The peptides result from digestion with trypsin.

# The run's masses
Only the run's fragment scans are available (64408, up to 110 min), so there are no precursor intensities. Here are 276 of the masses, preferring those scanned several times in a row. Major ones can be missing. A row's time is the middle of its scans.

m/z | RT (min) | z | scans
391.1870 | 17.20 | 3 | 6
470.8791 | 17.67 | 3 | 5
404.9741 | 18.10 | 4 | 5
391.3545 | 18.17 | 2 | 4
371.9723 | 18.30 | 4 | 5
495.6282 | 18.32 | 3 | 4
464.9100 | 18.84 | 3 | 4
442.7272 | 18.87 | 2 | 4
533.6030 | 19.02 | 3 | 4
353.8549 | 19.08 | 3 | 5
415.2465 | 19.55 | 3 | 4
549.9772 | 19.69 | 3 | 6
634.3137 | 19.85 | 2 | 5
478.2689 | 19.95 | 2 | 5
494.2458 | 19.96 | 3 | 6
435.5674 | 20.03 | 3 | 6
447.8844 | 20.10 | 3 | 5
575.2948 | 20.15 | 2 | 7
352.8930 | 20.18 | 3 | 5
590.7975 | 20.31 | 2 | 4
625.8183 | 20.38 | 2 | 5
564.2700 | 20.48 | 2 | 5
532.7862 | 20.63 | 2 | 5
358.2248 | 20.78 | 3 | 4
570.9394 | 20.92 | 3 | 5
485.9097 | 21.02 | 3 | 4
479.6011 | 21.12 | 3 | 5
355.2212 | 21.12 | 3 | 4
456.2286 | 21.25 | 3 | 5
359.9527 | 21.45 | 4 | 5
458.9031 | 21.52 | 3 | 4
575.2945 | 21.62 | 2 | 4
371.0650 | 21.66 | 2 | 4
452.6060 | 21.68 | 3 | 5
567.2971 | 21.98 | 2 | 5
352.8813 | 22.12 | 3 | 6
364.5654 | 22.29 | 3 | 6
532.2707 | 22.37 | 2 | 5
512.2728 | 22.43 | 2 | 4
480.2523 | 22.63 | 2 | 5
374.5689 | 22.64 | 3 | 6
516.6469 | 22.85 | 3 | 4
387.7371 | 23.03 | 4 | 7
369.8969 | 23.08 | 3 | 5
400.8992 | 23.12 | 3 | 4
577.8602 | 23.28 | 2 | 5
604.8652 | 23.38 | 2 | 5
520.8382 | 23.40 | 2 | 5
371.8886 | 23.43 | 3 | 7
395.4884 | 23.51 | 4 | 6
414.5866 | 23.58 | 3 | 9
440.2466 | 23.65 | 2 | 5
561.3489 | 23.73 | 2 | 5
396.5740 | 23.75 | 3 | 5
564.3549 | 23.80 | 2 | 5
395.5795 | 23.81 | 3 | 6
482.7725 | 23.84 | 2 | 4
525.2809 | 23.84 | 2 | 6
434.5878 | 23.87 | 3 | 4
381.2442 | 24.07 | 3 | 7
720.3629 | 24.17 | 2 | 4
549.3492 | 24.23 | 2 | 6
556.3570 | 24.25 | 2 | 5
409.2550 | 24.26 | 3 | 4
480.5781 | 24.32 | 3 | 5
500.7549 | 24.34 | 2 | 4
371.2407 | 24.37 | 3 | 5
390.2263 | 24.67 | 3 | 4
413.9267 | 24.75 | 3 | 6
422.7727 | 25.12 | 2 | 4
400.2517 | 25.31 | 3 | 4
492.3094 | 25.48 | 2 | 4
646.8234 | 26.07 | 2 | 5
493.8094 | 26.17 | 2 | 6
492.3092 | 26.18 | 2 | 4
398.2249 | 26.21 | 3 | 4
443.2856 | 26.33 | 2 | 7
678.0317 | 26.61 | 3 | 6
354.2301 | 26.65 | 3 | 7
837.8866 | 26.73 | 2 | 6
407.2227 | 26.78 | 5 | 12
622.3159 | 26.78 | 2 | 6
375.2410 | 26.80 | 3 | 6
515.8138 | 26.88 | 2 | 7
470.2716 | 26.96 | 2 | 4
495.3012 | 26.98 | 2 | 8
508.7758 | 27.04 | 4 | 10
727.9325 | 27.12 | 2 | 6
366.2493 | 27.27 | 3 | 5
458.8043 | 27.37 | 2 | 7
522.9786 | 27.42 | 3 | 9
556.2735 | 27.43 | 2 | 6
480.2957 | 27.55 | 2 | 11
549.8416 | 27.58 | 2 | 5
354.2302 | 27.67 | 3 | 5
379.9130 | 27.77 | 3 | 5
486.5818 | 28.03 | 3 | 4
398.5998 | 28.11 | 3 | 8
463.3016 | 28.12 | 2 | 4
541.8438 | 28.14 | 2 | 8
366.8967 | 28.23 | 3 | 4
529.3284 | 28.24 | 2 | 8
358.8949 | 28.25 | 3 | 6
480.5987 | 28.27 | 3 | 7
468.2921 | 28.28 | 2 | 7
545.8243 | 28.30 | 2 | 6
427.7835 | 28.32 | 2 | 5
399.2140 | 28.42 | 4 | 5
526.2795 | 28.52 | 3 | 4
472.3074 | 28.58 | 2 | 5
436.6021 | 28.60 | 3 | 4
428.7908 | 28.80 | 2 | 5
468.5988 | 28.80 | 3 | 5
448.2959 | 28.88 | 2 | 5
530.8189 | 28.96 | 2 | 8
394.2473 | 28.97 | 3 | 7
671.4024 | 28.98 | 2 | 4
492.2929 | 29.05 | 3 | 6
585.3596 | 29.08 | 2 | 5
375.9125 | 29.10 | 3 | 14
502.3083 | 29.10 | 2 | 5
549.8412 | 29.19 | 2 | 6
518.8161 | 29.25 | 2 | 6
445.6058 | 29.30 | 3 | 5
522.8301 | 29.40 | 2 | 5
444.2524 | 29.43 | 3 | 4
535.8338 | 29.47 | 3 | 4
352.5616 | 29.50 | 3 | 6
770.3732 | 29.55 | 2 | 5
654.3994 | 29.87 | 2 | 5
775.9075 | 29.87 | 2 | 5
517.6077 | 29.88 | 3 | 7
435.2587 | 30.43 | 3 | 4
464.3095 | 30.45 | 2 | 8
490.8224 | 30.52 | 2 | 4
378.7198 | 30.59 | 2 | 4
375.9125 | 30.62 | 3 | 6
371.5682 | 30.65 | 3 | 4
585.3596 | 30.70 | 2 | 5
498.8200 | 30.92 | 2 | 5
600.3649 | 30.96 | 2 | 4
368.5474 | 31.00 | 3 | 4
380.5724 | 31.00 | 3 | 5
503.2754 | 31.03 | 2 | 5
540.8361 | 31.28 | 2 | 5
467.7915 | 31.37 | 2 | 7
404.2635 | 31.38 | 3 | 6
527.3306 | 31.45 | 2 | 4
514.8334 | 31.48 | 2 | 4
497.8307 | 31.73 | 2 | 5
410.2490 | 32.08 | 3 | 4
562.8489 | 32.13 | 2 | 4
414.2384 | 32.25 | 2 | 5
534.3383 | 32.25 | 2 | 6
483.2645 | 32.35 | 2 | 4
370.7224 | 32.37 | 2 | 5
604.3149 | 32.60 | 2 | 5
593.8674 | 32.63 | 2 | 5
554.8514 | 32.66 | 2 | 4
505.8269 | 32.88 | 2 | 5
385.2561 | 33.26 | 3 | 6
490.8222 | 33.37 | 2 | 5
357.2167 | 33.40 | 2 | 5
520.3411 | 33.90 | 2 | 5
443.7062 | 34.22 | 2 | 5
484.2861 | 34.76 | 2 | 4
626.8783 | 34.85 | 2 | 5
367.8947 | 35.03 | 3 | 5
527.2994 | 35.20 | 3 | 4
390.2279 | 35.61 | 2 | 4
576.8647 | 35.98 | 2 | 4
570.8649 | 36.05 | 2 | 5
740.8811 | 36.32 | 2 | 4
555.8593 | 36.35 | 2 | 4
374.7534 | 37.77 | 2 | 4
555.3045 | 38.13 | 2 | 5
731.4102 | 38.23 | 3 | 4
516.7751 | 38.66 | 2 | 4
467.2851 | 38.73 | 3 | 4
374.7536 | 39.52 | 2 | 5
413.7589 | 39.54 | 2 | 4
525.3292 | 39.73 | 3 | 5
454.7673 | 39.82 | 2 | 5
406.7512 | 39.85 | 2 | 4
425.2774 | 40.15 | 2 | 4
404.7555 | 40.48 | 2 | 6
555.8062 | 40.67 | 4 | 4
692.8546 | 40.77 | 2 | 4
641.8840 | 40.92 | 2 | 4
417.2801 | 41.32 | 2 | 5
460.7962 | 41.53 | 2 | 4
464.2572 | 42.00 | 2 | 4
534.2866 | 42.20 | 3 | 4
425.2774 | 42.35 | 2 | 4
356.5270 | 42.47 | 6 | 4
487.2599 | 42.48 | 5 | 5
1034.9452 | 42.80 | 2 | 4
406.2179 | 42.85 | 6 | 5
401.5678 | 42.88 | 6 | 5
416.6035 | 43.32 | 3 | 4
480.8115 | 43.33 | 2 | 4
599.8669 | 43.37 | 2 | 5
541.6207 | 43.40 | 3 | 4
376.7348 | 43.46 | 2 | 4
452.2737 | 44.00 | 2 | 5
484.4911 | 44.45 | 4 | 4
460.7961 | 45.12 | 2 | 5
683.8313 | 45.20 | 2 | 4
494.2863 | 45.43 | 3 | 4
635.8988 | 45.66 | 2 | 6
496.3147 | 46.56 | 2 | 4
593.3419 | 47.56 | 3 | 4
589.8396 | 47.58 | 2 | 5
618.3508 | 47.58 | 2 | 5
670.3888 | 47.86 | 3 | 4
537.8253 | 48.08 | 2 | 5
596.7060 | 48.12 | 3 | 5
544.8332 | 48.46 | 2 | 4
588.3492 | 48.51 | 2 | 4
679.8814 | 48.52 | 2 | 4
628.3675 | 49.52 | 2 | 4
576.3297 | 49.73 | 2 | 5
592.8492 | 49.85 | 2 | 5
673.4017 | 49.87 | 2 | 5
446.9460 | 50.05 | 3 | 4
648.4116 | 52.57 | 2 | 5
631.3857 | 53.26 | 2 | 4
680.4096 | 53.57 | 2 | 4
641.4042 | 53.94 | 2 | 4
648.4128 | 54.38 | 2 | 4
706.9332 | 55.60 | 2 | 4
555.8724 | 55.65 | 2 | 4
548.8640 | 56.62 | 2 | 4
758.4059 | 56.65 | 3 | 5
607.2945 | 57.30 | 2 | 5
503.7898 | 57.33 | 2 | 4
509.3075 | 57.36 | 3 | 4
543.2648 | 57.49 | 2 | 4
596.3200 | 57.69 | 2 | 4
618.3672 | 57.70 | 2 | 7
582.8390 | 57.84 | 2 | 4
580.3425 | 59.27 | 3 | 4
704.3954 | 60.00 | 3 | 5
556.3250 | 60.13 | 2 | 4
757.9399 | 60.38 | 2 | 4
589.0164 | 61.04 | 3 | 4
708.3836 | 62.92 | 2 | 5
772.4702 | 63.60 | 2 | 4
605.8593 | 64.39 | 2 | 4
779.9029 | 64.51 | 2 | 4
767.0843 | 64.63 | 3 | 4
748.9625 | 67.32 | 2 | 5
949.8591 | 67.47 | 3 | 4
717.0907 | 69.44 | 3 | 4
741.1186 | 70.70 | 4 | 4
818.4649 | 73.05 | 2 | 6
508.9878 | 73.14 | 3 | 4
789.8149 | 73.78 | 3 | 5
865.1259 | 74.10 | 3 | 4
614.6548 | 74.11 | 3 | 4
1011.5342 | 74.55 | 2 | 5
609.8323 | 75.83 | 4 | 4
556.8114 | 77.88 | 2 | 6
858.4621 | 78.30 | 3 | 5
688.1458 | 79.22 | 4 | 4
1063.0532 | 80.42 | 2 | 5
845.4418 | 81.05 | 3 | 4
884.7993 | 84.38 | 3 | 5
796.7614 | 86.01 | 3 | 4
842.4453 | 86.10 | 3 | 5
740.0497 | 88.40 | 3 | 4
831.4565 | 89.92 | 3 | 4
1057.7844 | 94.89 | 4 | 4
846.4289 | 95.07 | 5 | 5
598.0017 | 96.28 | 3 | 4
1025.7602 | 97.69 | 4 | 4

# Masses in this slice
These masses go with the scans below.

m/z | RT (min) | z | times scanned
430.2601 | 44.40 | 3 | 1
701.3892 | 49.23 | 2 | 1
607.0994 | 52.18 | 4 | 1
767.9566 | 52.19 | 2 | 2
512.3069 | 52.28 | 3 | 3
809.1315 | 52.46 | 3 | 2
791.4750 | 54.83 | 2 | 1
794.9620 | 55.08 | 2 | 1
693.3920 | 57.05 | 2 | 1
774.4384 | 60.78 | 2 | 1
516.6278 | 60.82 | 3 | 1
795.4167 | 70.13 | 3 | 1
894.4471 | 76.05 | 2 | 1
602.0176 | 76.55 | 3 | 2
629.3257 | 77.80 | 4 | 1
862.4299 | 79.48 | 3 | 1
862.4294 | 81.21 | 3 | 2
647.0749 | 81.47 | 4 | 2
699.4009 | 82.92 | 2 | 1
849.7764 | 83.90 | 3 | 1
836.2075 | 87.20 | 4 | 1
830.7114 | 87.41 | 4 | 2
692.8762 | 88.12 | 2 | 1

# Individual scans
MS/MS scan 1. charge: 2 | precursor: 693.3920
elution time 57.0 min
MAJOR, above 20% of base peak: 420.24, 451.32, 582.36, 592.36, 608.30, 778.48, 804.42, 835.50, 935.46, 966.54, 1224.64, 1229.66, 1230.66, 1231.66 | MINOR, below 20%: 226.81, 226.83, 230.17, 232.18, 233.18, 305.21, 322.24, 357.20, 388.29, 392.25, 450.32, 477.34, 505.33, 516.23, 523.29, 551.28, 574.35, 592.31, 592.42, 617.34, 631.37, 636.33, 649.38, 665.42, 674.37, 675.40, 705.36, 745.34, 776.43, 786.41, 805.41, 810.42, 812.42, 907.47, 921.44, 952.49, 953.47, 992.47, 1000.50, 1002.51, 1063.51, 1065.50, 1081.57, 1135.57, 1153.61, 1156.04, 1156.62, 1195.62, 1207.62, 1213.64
Matches:
- [TMTpro]-DMGPVMK[TMTpro] 0.99
Ions assigned: 305.21 tag ion; 392.25 a1; 420.24 b1; 451.32 y1; 523.29 a2; 551.28 b2; 582.36 y2; 608.30 b3; 705.36 b4; 776.43 a5; 778.48 y4; 786.41 b5-H2O; 804.42 b5; 835.50 y5; 907.47 a6; 935.46 b6; 966.54 y6

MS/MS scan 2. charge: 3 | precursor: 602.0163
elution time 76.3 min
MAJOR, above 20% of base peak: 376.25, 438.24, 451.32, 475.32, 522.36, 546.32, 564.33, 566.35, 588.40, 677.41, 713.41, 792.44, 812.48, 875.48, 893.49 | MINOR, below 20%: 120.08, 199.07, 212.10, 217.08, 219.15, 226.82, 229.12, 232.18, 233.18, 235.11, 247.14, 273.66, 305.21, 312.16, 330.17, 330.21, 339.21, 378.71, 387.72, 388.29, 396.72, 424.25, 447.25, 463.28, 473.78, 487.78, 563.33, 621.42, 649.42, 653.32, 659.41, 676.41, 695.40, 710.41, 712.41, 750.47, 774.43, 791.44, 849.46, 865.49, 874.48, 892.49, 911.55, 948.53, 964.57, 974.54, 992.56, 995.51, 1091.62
Matches:
- [TMTpro]-ASTLDTVVFDK[TMTpro] 0.99
Ions assigned: 120.08 imm F; 199.07 int DT-H2O; 217.08 int DT; 219.15 int VF-CO; 229.12 int LD; 247.14 int VF; 305.21 tag ion; 312.16 int TLD-H2O; 330.17 int TLD; 376.25 b1; 451.32 y1; 463.28 b2; 546.32 b3-H2O; 564.33 b3; 566.35 y2; 649.42 a4; 659.41 b4-H2O; 677.41 b4; 695.40 y3-H2O; 713.41 y3; 774.43 b5-H2O; 792.44 b5; 812.48 y4; 865.49 a6; 875.48 b6-H2O; 893.49 b6; 911.55 y5; 964.57 a7; 974.54 b7-H2O; 992.56 b7; 1091.62 b8

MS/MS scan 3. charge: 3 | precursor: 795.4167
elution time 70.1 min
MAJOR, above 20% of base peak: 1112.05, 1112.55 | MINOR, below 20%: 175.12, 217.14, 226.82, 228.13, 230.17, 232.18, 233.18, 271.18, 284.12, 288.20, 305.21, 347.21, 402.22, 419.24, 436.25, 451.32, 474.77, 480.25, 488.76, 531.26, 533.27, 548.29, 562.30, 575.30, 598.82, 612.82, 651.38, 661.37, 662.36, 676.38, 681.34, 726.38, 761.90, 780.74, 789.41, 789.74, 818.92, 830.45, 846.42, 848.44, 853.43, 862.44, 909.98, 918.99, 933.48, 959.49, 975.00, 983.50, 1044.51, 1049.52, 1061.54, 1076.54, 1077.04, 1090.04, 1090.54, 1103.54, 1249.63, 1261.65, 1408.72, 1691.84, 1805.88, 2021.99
Matches:
- [TMTpro]-MTRPGEFTVQANSIEMIR 0.99
Ions assigned: 175.12 y1; 228.13 int VQ; 271.18 y2-NH3; 284.12 int PGE; 288.20 y2; 305.21 tag ion; 347.21 b3++; 402.22 y3-NH3; 419.24 y3; 436.25 b1; 480.25 b6-NH3++; 488.76 b6++; 531.26 y4-NH3; 548.29 y4; 562.30 b7++; 612.82 b8++; 661.37 y5; 662.36 b9++; 676.38 b3-NH3; 726.38 b10++; 761.90 b11++; 789.41 precursor-H2O+++; 789.74 precursor-NH3+++; 818.92 b12++; 830.45 b5-NH3; 846.42 y15++; 853.43 b13-H2O++; 862.44 y7; 909.98 b14-H2O++; 918.99 b14++; 933.48 y8; 959.49 b6-NH3; 975.00 y17++; 983.50 b15++; 1044.51 y9-NH3; 1061.54 y9; 1261.65 y11; 1408.72 y12; 1691.84 y15

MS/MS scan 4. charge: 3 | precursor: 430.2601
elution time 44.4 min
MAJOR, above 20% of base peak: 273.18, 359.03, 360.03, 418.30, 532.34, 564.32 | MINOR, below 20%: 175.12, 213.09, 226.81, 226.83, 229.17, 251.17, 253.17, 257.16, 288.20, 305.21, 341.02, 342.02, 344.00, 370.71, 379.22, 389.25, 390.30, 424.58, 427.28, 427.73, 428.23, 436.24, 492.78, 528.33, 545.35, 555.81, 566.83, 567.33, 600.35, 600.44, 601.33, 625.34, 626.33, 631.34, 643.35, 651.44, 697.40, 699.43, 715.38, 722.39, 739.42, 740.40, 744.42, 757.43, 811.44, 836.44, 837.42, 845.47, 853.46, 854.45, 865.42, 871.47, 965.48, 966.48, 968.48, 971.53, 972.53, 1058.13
Matches:
- [TMTpro]-INPDTLRR 0.99
Ions assigned: 175.12 y1; 213.09 int PD; 273.18 y4++; 305.21 tag ion; 370.71 y6-NH3++; 379.22 y6++; 390.30 a1; 418.30 b1; 424.58 precursor-NH3+++; 427.28 y3-NH3; 427.73 y7-NH3++; 428.23 y7-NH3++ 13C; 436.24 y7++; 528.33 y4-NH3; 532.34 b2; 545.35 y4; 643.35 y5-NH3; 739.42 y6-H2O; 740.40 y6-NH3; 744.42 b4; 757.43 y6; 845.47 b5; 853.46 y7-H2O; 854.45 y7-NH3; 871.47 y7

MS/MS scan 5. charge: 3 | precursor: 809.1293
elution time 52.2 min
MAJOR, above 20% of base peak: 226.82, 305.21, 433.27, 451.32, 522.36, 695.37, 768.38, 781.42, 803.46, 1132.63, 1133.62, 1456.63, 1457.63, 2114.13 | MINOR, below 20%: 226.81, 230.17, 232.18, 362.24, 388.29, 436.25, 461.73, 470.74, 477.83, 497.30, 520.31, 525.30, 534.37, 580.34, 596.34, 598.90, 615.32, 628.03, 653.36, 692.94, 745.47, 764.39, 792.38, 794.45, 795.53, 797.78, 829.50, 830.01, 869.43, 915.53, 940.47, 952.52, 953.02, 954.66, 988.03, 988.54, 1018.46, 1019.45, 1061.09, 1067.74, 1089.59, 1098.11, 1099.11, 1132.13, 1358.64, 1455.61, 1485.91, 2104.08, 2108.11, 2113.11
Matches:
- [TMTpro]-GYAGDTATTSEIK[TMTpro]AK[TMTpro] 0.99
Ions assigned: 305.21 tag ion; 362.24 b1; 451.32 y1; 477.83 y3++; 497.30 a2; 522.36 y2; 525.30 b2; 534.37 y4++; 596.34 b3; 598.90 y5++; 653.36 b4; 692.94 y7++; 768.38 b5; 803.46 precursor-NH3+++; 829.50 y10++; 830.01 y10++ 13C; 869.43 b6; 915.53 y12++; 940.47 b7; 952.52 b13++; 953.02 b13++ 13C; 954.66 y3; 988.03 b14++; 1067.74 y4; 1358.64 b11; 1485.91 y8

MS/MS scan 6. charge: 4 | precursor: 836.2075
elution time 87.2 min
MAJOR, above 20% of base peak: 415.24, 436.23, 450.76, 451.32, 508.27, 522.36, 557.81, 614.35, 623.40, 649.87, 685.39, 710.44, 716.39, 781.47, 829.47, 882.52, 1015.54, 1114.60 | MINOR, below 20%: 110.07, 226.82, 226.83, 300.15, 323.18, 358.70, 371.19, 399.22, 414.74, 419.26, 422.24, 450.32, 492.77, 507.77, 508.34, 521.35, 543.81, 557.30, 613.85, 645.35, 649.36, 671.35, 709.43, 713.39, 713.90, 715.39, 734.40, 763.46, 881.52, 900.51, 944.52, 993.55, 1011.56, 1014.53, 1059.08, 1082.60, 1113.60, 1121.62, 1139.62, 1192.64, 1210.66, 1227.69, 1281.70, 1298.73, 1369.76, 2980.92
Matches:
- [TMTpro]-GEATAHLIEDIPTGIYTIPEISSVGK[TMTpro] + a sodium ion in place of a proton (+21.982 Da) (site open) 0.40
- something unlisted 0.60
Ions assigned: 110.07 imm H; 436.23 b6++; 451.32 y1; 492.77 b7++; 508.34 y2; 645.35 b4-H2O; 671.35 b10++; 716.39 b5-H2O; 734.40 b5; 763.46 y5-H2O; 781.47 y5; 944.52 y15++; 1114.60 precursor+++

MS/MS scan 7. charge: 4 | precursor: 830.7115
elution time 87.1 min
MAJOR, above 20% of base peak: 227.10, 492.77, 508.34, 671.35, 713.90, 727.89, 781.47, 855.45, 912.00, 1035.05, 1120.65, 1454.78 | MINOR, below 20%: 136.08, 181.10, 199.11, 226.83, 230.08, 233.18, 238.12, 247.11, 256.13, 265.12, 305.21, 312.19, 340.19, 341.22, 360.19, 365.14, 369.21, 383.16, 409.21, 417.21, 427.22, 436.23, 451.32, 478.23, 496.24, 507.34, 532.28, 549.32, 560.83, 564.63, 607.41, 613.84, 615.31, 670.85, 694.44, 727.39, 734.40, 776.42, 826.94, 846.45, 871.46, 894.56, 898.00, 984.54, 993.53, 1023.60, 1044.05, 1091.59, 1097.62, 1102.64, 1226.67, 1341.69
Matches:
- [TMTpro]-GEATAHLIEDIPTGIYTIPEISSVGK[TMTpro] 0.99
Ions assigned: 136.08 imm Y; 181.10 int PT-H2O; 199.11 int PT; 227.10 int PE; 238.12 int PTG-H2O; 247.11 int YT-H2O; 256.13 int PTG; 265.12 int YT; 305.21 tag ion; 312.19 int IPT; 340.19 int IPE; 369.21 int IPTG; 427.22 int DIPT; 436.23 b6++; 451.32 y1; 492.77 b7++; 508.34 y2; 532.28 int PTGIY; 549.32 b8++; 560.83 y8++; 607.41 y3; 613.84 b9++; 671.35 b10++; 694.44 y4; 727.89 b11++; 734.40 b5; 776.42 b12++; 781.47 y5; 826.94 b13++; 846.45 b14-H2O++; 855.45 b14++; 871.46 b6; 894.56 y6; 912.00 b15++; 984.54 b7; 993.53 b16++; 1023.60 y7; 1035.05 b17-H2O++; 1044.05 b17++; 1091.59 b18-H2O++; 1097.62 b8; 1102.64 y8-H2O; 1120.65 y8; 1226.67 b9; 1341.69 b10; 1454.78 b11

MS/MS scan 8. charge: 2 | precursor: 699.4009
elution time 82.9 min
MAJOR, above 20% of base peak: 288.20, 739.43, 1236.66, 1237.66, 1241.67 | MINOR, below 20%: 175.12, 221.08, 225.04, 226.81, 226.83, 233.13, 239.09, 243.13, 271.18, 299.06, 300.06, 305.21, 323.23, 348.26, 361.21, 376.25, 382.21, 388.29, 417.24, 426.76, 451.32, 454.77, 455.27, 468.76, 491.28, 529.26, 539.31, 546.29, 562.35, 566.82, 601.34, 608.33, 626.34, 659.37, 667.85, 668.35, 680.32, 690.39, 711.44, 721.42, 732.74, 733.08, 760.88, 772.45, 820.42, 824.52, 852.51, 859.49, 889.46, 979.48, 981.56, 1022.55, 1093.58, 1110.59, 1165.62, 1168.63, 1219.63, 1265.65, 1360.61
Matches:
- [TMTpro]-AYSLLEQ[Deamidated]LR 0.99
Ions assigned: 175.12 y1; 271.18 y2-NH3; 288.20 y2; 305.21 tag ion; 348.26 a1; 376.25 b1; 417.24 y3; 529.26 y4-NH3; 539.31 b2; 546.29 y4; 608.33 b3-H2O; 626.34 b3; 659.37 y5; 690.39 precursor-H2O++; 711.44 a4; 721.42 b4-H2O; 739.43 b4; 772.45 y6; 824.52 a5; 852.51 b5; 859.49 y7; 981.56 b6; 1022.55 y8; 1110.59 b7

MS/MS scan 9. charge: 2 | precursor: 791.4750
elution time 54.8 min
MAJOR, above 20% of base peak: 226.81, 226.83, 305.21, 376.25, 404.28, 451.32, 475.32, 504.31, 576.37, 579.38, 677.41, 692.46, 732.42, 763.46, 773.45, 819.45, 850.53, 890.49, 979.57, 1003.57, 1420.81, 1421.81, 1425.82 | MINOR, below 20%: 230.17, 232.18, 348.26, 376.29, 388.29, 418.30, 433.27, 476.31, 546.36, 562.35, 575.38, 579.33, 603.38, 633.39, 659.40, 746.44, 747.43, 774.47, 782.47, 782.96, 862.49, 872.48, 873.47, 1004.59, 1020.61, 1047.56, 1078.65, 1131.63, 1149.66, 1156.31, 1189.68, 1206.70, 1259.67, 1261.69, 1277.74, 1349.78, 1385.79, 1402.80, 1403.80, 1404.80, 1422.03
Matches:
- [TMTpro]-AQVESALQK[TMTpro] 0.99
Ions assigned: 305.21 tag ion; 348.26 a1; 376.25 b1; 451.32 y1; 476.31 a2; 504.31 b2; 562.35 y2-NH3; 575.38 a3; 579.38 y2; 603.38 b3; 692.46 y3; 732.42 b4; 782.47 precursor-H2O++; 782.96 precursor-NH3++; 819.45 b5; 850.53 y5; 862.49 a6; 872.48 b6-H2O; 890.49 b6; 979.57 y6; 1003.57 b7; 1078.65 y7; 1131.63 b8; 1189.68 y8-NH3; 1206.70 y8

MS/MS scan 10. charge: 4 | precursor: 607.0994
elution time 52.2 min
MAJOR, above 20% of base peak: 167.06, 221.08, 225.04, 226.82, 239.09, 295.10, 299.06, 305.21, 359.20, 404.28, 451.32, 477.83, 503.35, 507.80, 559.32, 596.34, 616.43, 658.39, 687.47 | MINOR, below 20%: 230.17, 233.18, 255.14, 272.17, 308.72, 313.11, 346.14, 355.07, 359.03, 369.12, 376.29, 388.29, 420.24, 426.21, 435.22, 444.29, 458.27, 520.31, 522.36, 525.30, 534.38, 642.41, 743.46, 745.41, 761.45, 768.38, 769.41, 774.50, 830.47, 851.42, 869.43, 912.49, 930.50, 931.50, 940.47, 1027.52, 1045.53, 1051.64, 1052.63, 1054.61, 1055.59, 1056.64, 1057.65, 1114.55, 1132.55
Same neutral mass as scan 5, at another charge and at about the same time. The peaks in common include scan 5's b3, b5, b6, b7, y1, y2, y3++ and y4++.
Matches:
- [TMTpro]-GYAGDTATTSEIK[TMTpro]AK[TMTpro] 0.99
Ions assigned: 305.21 tag ion; 451.32 y1; 477.83 y3++; 522.36 y2; 525.30 b2; 534.38 y4++; 596.34 b3; 642.41 y6++; 743.46 y8++; 768.38 b5; 851.42 b6-H2O; 869.43 b6; 940.47 b7

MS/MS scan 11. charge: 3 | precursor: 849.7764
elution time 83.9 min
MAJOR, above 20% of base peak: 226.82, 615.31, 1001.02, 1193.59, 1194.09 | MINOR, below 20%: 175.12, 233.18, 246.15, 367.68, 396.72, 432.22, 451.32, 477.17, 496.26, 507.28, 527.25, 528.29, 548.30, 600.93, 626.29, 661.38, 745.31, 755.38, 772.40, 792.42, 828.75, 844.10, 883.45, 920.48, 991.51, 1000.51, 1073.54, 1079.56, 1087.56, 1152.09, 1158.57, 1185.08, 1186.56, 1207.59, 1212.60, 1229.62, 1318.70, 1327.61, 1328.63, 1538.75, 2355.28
Matches:
- [TMTpro]-GADLMQALVDSELQPSRGQ[Deamidated]AR 0.90
Ions assigned: 175.12 y1; 246.15 y2; 432.22 y4; 507.28 y9++; 548.30 b3; 615.31 y11++; 661.38 b4; 755.38 y7-NH3; 772.40 y7; 792.42 b5; 844.10 precursor-NH3+++; 920.48 b6; 991.51 b7; 1000.51 y18++; 1001.02 y18++ 13C; 1229.62 y11; 1318.70 b10; 1327.61 y12-NH3

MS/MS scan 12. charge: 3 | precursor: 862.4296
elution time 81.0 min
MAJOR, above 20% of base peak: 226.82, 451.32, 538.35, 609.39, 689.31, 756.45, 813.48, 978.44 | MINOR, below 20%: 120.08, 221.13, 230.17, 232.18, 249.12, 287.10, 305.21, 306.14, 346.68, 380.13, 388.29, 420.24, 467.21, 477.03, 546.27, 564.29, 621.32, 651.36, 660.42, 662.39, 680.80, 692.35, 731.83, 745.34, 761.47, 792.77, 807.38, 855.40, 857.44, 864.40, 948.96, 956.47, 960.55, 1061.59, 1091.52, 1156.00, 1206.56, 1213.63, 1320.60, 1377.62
Matches:
- [TMTpro]-N[Deamidated]GSGADGNLDNGFTFGFASK[TMTpro] 0.99
Ions assigned: 120.08 imm F; 221.13 int FT-CO; 249.12 int FT; 287.10 int DGN; 305.21 tag ion; 306.14 int GFT; 420.24 b1; 451.32 y1; 538.35 y2; 564.29 b3; 609.39 y3; 621.32 b4; 692.35 b5; 756.45 y4; 807.38 b6; 813.48 y5; 864.40 b7; 960.55 y6; 978.44 b8; 1061.59 y7; 1091.52 b9; 1206.56 b10; 1320.60 b11; 1377.62 b12

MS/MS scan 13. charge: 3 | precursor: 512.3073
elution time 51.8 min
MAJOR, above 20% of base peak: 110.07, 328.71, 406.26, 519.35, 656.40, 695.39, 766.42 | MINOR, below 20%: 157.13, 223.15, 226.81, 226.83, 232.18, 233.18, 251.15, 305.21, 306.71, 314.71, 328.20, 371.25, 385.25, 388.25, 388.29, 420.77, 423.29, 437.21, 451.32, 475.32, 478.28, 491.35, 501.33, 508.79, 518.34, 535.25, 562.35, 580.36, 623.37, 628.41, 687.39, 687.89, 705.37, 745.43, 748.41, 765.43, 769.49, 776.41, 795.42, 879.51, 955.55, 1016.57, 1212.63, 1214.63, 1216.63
Matches:
- [TMTpro]-TLHLADEK[TMTpro] 0.99
Ions assigned: 110.07 imm H; 223.15 int LH-CO; 251.15 int LH; 305.21 tag ion; 328.71 b3++; 385.25 b4++; 406.26 b1; 420.77 b5++; 437.21 int HLAD; 451.32 y1; 478.28 b6++; 491.35 a2; 501.33 b2-H2O; 508.79 y6++; 519.35 b2; 562.35 y2-H2O; 580.36 y2; 628.41 a3; 656.40 b3; 695.39 y3; 748.41 y4-H2O; 766.42 y4; 769.49 b4; 879.51 y5; 955.55 b6; 1016.57 y6

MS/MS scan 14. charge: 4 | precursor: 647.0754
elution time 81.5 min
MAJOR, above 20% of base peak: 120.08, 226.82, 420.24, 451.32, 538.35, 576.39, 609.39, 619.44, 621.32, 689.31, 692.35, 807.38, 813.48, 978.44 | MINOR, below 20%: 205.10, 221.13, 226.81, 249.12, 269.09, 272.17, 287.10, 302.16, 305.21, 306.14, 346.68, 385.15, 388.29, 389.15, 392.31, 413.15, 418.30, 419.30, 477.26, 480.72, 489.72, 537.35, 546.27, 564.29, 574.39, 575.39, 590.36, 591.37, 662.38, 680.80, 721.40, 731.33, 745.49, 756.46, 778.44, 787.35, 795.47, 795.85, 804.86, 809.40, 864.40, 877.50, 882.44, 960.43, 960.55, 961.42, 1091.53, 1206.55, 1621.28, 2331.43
The same neutral mass as scan 12, at another charge and at about the same time. Recurring here: scan 12's b9, b10, y1, y2, y3, y4, y5 and y6.
Matches:
- [TMTpro]-N[Deamidated]GSGADGNLDNGFTFGFASK[TMTpro] 0.99
Ions assigned: 120.08 imm F; 205.10 int GF; 221.13 int FT-CO; 249.12 int FT; 287.10 int DGN; 305.21 tag ion; 306.14 int GFT; 420.24 b1; 451.32 y1; 477.26 b2; 538.35 y2; 564.29 b3; 591.37 y3-H2O; 609.39 y3; 621.32 b4; 692.35 b5; 756.46 y4; 795.47 y5-H2O; 807.38 b6; 813.48 y5; 864.40 b7; 960.43 b8-H2O; 960.55 y6; 961.42 b8-NH3; 978.44 b8; 1091.53 b9; 1206.55 b10

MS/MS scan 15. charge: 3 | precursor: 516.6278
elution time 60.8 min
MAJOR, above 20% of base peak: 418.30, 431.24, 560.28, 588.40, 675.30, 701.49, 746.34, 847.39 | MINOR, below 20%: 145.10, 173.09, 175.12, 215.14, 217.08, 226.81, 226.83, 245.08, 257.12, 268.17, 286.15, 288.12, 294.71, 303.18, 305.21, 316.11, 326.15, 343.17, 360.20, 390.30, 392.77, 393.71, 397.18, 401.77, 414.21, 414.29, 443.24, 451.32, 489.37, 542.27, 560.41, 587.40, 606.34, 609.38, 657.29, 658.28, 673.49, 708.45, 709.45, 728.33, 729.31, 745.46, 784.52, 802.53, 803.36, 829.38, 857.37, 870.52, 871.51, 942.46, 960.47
Matches:
- [TMTpro]-IVAITADEAGQR 0.99
Ions assigned: 145.10 int TA-CO; 173.09 int TA; 175.12 y1; 215.14 int IT; 217.08 int DE-CO; 245.08 int DE; 257.12 int AGQ; 286.15 y2-NH3; 288.12 int TAD; 303.18 y2; 305.21 tag ion; 316.11 int ADE; 343.17 y3-NH3; 360.20 y3; 390.30 a1; 414.21 y4-NH3; 418.30 b1; 431.24 y4; 489.37 a2; 542.27 y5-H2O; 560.28 y5; 560.41 a3; 588.40 b3; 657.29 y6-H2O; 658.28 y6-NH3; 673.49 a4; 675.30 y6; 701.49 b4; 728.33 y7-H2O; 729.31 y7-NH3; 746.34 y7; 784.52 b5-H2O; 802.53 b5; 829.38 y8-H2O; 847.39 y8; 942.46 y9-H2O; 960.47 y9

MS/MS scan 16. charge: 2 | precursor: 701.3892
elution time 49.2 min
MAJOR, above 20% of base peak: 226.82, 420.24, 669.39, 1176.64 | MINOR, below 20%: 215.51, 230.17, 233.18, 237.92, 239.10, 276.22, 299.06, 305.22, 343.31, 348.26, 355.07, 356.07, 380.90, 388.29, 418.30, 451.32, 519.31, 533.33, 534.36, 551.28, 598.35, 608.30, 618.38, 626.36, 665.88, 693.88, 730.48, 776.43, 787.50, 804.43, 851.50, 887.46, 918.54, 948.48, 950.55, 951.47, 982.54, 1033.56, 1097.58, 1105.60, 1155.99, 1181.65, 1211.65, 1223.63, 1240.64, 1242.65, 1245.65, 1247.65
Compared with scan 1, this peptide measures about 15.99 Da heavier. Shared peaks include that scan's b1, b2, b3, b5 and y1. Shifted by that mass: that scan's b6 to 951.47, y2 to 598.35, y5 to 851.50, y6 to 982.54.
Matches:
- [TMTpro]-DMGPVM[Oxidation]K[TMTpro] 0.99
Ions assigned: 305.22 tag ion; 420.24 b1; 451.32 y1; 534.36 y2-CH4SO; 551.28 b2; 598.35 y2; 608.30 b3; 669.39 precursor-CH4SO++; 730.48 y4-CH4SO; 776.43 a5; 787.50 y5-CH4SO; 804.43 b5; 851.50 y5; 887.46 b6-CH4SO; 918.54 y6-CH4SO; 951.47 b6; 982.54 y6

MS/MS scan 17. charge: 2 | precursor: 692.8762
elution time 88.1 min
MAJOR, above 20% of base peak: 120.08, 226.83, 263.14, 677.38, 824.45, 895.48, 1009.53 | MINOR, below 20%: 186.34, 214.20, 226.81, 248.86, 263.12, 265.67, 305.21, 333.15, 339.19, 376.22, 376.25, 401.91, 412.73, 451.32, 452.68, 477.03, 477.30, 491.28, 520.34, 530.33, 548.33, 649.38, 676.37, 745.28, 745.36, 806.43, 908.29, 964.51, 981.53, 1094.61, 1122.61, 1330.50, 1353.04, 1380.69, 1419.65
Matches:
- [TMTpro]-ATAEFANLPF 0.99
Ions assigned: 120.08 imm F; 263.14 y2; 305.21 tag ion; 333.15 int FAN; 376.22 y3; 376.25 b1; 477.30 b2; 520.34 a3; 530.33 b3-H2O; 548.33 b3; 649.38 a4; 677.38 b4; 806.43 b5-H2O; 824.45 b5; 895.48 b6; 981.53 a7; 1009.53 b7; 1094.61 a8; 1122.61 b8

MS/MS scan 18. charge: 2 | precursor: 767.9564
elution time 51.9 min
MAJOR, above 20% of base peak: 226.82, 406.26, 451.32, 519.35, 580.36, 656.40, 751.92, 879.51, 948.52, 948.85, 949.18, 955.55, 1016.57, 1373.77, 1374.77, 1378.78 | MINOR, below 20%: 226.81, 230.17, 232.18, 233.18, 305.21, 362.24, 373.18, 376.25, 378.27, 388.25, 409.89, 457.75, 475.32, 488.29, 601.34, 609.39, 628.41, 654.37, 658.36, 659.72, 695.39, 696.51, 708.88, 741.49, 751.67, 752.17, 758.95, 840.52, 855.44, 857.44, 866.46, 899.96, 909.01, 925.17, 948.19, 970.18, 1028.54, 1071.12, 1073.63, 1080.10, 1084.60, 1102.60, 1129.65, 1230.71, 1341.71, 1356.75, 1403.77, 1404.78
Same neutral mass as scan 13, in a different charge state and at about the same time. The peaks in common include that scan's b2, b3, b6, y1, y2, y3, y5 and y6.
Matches:
- [TMTpro]-TLHLADEK[TMTpro] 0.99
Ions assigned: 305.21 tag ion; 378.27 a1; 406.26 b1; 451.32 y1; 519.35 b2; 580.36 y2; 628.41 a3; 656.40 b3; 695.39 y3; 758.95 precursor-H2O++; 840.52 b5; 879.51 y5; 955.55 b6; 1016.57 y6; 1084.60 b7; 1129.65 y7

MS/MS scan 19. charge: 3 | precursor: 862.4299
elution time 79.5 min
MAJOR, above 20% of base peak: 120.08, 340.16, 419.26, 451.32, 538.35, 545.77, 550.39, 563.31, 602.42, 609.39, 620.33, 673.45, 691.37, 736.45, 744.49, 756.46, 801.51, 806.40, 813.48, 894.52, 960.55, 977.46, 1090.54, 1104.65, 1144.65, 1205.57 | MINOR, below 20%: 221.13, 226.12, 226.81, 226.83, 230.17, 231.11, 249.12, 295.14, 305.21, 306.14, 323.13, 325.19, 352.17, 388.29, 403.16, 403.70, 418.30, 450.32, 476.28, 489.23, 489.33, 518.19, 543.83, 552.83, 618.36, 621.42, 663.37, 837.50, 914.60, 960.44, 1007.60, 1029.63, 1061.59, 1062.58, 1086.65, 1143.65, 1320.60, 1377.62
The same precursor as scan 12, but 2 min earlier. A modification may sit on another residue here, which would move the fragments between the two sites. Shared peaks include that scan's b12, y1, y2, y3, y4, y5, y6 and y7.
Matches:
- [TMTpro]-NGSGADGNLDN[Deamidated]GFTFGFASK[TMTpro] 0.98
Ions assigned: 120.08 imm F; 221.13 int FT-CO; 231.11 int FT-H2O; 249.12 int FT; 305.21 tag ion; 306.14 int GFT; 352.17 int FGF; 419.26 b1; 451.32 y1; 476.28 b2; 538.35 y2; 563.31 b3; 609.39 y3; 620.33 b4; 663.37 a5; 691.37 b5; 756.46 y4; 806.40 b6; 813.48 y5; 960.44 b8-NH3; 960.55 y6; 977.46 b8; 1061.59 y7; 1090.54 b9; 1205.57 b10; 1320.60 b11; 1377.62 b12

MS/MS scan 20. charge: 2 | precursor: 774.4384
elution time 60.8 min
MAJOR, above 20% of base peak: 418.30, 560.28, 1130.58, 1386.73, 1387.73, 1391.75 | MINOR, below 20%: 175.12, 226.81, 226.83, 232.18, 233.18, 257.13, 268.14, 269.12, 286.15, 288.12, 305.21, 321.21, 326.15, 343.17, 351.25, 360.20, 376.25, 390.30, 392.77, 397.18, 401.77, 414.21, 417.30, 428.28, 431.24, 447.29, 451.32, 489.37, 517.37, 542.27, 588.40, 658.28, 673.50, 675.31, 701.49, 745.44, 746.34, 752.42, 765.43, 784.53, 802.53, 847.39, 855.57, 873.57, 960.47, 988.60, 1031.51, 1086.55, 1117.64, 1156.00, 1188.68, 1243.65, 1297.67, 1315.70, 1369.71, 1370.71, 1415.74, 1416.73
Same neutral mass as scan 15, at another charge and at about the same time. Recurring here: scan 15's y1, y3, y4, y5, y6, y7, y8 and y9.
Matches:
- [TMTpro]-IVAITADEAGQR 0.99
Ions assigned: 175.12 y1; 257.13 int AGQ; 286.15 y2-NH3; 288.12 int TAD; 305.21 tag ion; 343.17 y3-NH3; 360.20 y3; 390.30 a1; 414.21 y4-NH3; 418.30 b1; 431.24 y4; 489.37 a2; 517.37 b2; 542.27 y5-H2O; 560.28 y5; 588.40 b3; 658.28 y6-NH3; 673.50 a4; 675.31 y6; 701.49 b4; 746.34 y7; 765.43 precursor-H2O++; 784.53 b5-H2O; 802.53 b5; 847.39 y8; 855.57 b6-H2O; 873.57 b6; 960.47 y9; 988.60 b7; 1031.51 y10; 1117.64 b8; 1130.58 y11; 1188.68 b9

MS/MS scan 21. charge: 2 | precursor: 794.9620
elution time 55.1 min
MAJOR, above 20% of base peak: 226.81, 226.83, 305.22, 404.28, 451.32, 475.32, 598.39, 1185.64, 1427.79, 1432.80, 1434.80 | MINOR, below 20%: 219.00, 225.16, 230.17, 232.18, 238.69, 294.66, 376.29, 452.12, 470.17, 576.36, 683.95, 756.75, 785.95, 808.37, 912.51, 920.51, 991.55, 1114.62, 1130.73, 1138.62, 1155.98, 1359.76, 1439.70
Matches:
- [TMTpro]-VATTNEAFK[TMTpro] 0.99
Ions assigned: 305.22 tag ion; 376.29 a1; 404.28 b1; 451.32 y1; 475.32 b2; 576.36 b3; 598.39 y2; 785.95 precursor-H2O++; 912.51 y5; 920.51 b6; 991.55 b7; 1114.62 y7; 1138.62 b8; 1185.64 y8

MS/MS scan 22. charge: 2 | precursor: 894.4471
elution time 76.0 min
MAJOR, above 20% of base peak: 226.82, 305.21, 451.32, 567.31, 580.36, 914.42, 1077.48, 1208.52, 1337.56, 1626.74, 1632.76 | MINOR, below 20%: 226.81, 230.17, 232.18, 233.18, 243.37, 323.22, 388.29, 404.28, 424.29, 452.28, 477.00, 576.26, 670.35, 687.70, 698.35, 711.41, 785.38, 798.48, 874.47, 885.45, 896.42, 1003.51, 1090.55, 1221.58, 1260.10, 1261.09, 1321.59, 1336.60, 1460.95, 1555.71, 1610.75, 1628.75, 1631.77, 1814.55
Matches:
- [TMTpro]-FDMSEYMEK[TMTpro] 0.99
Ions assigned: 305.21 tag ion; 424.29 a1; 451.32 y1; 452.28 b1; 567.31 b2; 580.36 y2; 670.35 a3; 698.35 b3; 711.41 y3; 785.38 b4; 874.47 y4; 885.45 precursor-H2O++; 896.42 b5-H2O; 914.42 b5; 1003.51 y5; 1077.48 b6; 1090.55 y6; 1208.52 b7; 1221.58 y7; 1336.60 y8; 1337.56 b8

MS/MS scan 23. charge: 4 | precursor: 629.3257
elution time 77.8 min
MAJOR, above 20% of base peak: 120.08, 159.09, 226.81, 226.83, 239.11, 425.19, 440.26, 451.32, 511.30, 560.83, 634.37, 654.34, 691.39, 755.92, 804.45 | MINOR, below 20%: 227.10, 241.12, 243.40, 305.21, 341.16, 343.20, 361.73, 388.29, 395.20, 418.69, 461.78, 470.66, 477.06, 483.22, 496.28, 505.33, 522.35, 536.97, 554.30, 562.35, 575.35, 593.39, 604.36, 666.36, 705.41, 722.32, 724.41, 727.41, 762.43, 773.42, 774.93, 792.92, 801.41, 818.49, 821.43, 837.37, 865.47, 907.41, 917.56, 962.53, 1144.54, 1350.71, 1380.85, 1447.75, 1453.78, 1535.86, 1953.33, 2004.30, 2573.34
Matches:
- THWPEANAPGWFVALDRDK[TMTpro] 0.99
Ions assigned: 120.08 imm F; 159.09 imm W; 239.11 b2; 305.21 tag ion; 341.16 int PGW; 361.73 y3++; 418.69 b7++; 425.19 b3; 451.32 y1; 483.22 int PEANA; 511.30 y6++; 560.83 y7++; 634.37 y8++; 722.32 b6; 727.41 y9++; 755.92 y10++; 804.45 y11++; 907.41 b8

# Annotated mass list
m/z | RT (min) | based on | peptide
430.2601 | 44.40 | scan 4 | [TMTpro]-INPDTLRR
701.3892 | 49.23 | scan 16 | [TMTpro]-DMGPVM[Oxidation]K[TMTpro]
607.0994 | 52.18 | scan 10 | [TMTpro]-GYAGDTATTSEIK[TMTpro]AK[TMTpro]
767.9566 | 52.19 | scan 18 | [TMTpro]-TLHLADEK[TMTpro]
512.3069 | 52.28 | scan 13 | [TMTpro]-TLHLADEK[TMTpro]
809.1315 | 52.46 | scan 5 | [TMTpro]-GYAGDTATTSEIK[TMTpro]AK[TMTpro]
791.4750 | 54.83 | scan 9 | [TMTpro]-AQVESALQK[TMTpro]
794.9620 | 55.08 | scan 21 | [TMTpro]-VATTNEAFK[TMTpro]
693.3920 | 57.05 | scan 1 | [TMTpro]-DMGPVMK[TMTpro]
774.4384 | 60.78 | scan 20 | [TMTpro]-IVAITADEAGQR
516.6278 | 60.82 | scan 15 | [TMTpro]-IVAITADEAGQR
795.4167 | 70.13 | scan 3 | [TMTpro]-MTRPGEFTVQANSIEMIR
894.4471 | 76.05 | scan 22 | [TMTpro]-FDMSEYMEK[TMTpro]
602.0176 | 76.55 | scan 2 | [TMTpro]-ASTLDTVVFDK[TMTpro]
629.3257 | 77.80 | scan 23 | THWPEANAPGWFVALDRDK[TMTpro]
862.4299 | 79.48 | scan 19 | [TMTpro]-NGSGADGNLDN[Deamidated]GFTFGFASK[TMTpro]
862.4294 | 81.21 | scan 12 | [TMTpro]-N[Deamidated]GSGADGNLDNGFTFGFASK[TMTpro]
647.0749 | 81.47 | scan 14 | [TMTpro]-N[Deamidated]GSGADGNLDNGFTFGFASK[TMTpro]
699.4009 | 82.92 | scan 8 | [TMTpro]-AYSLLEQ[Deamidated]LR
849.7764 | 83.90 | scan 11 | [TMTpro]-GADLMQALVDSELQPSRGQ[Deamidated]AR
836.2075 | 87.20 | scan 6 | [TMTpro]-GEATAHLIEDIPTGIYTIPEISSVGK[TMTpro] plus a sodium ion in place of a proton (+21.982 Da), site not determined (only a guess)
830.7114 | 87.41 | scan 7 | [TMTpro]-GEATAHLIEDIPTGIYTIPEISSVGK[TMTpro]
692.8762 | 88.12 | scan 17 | [TMTpro]-ATAEFANLPF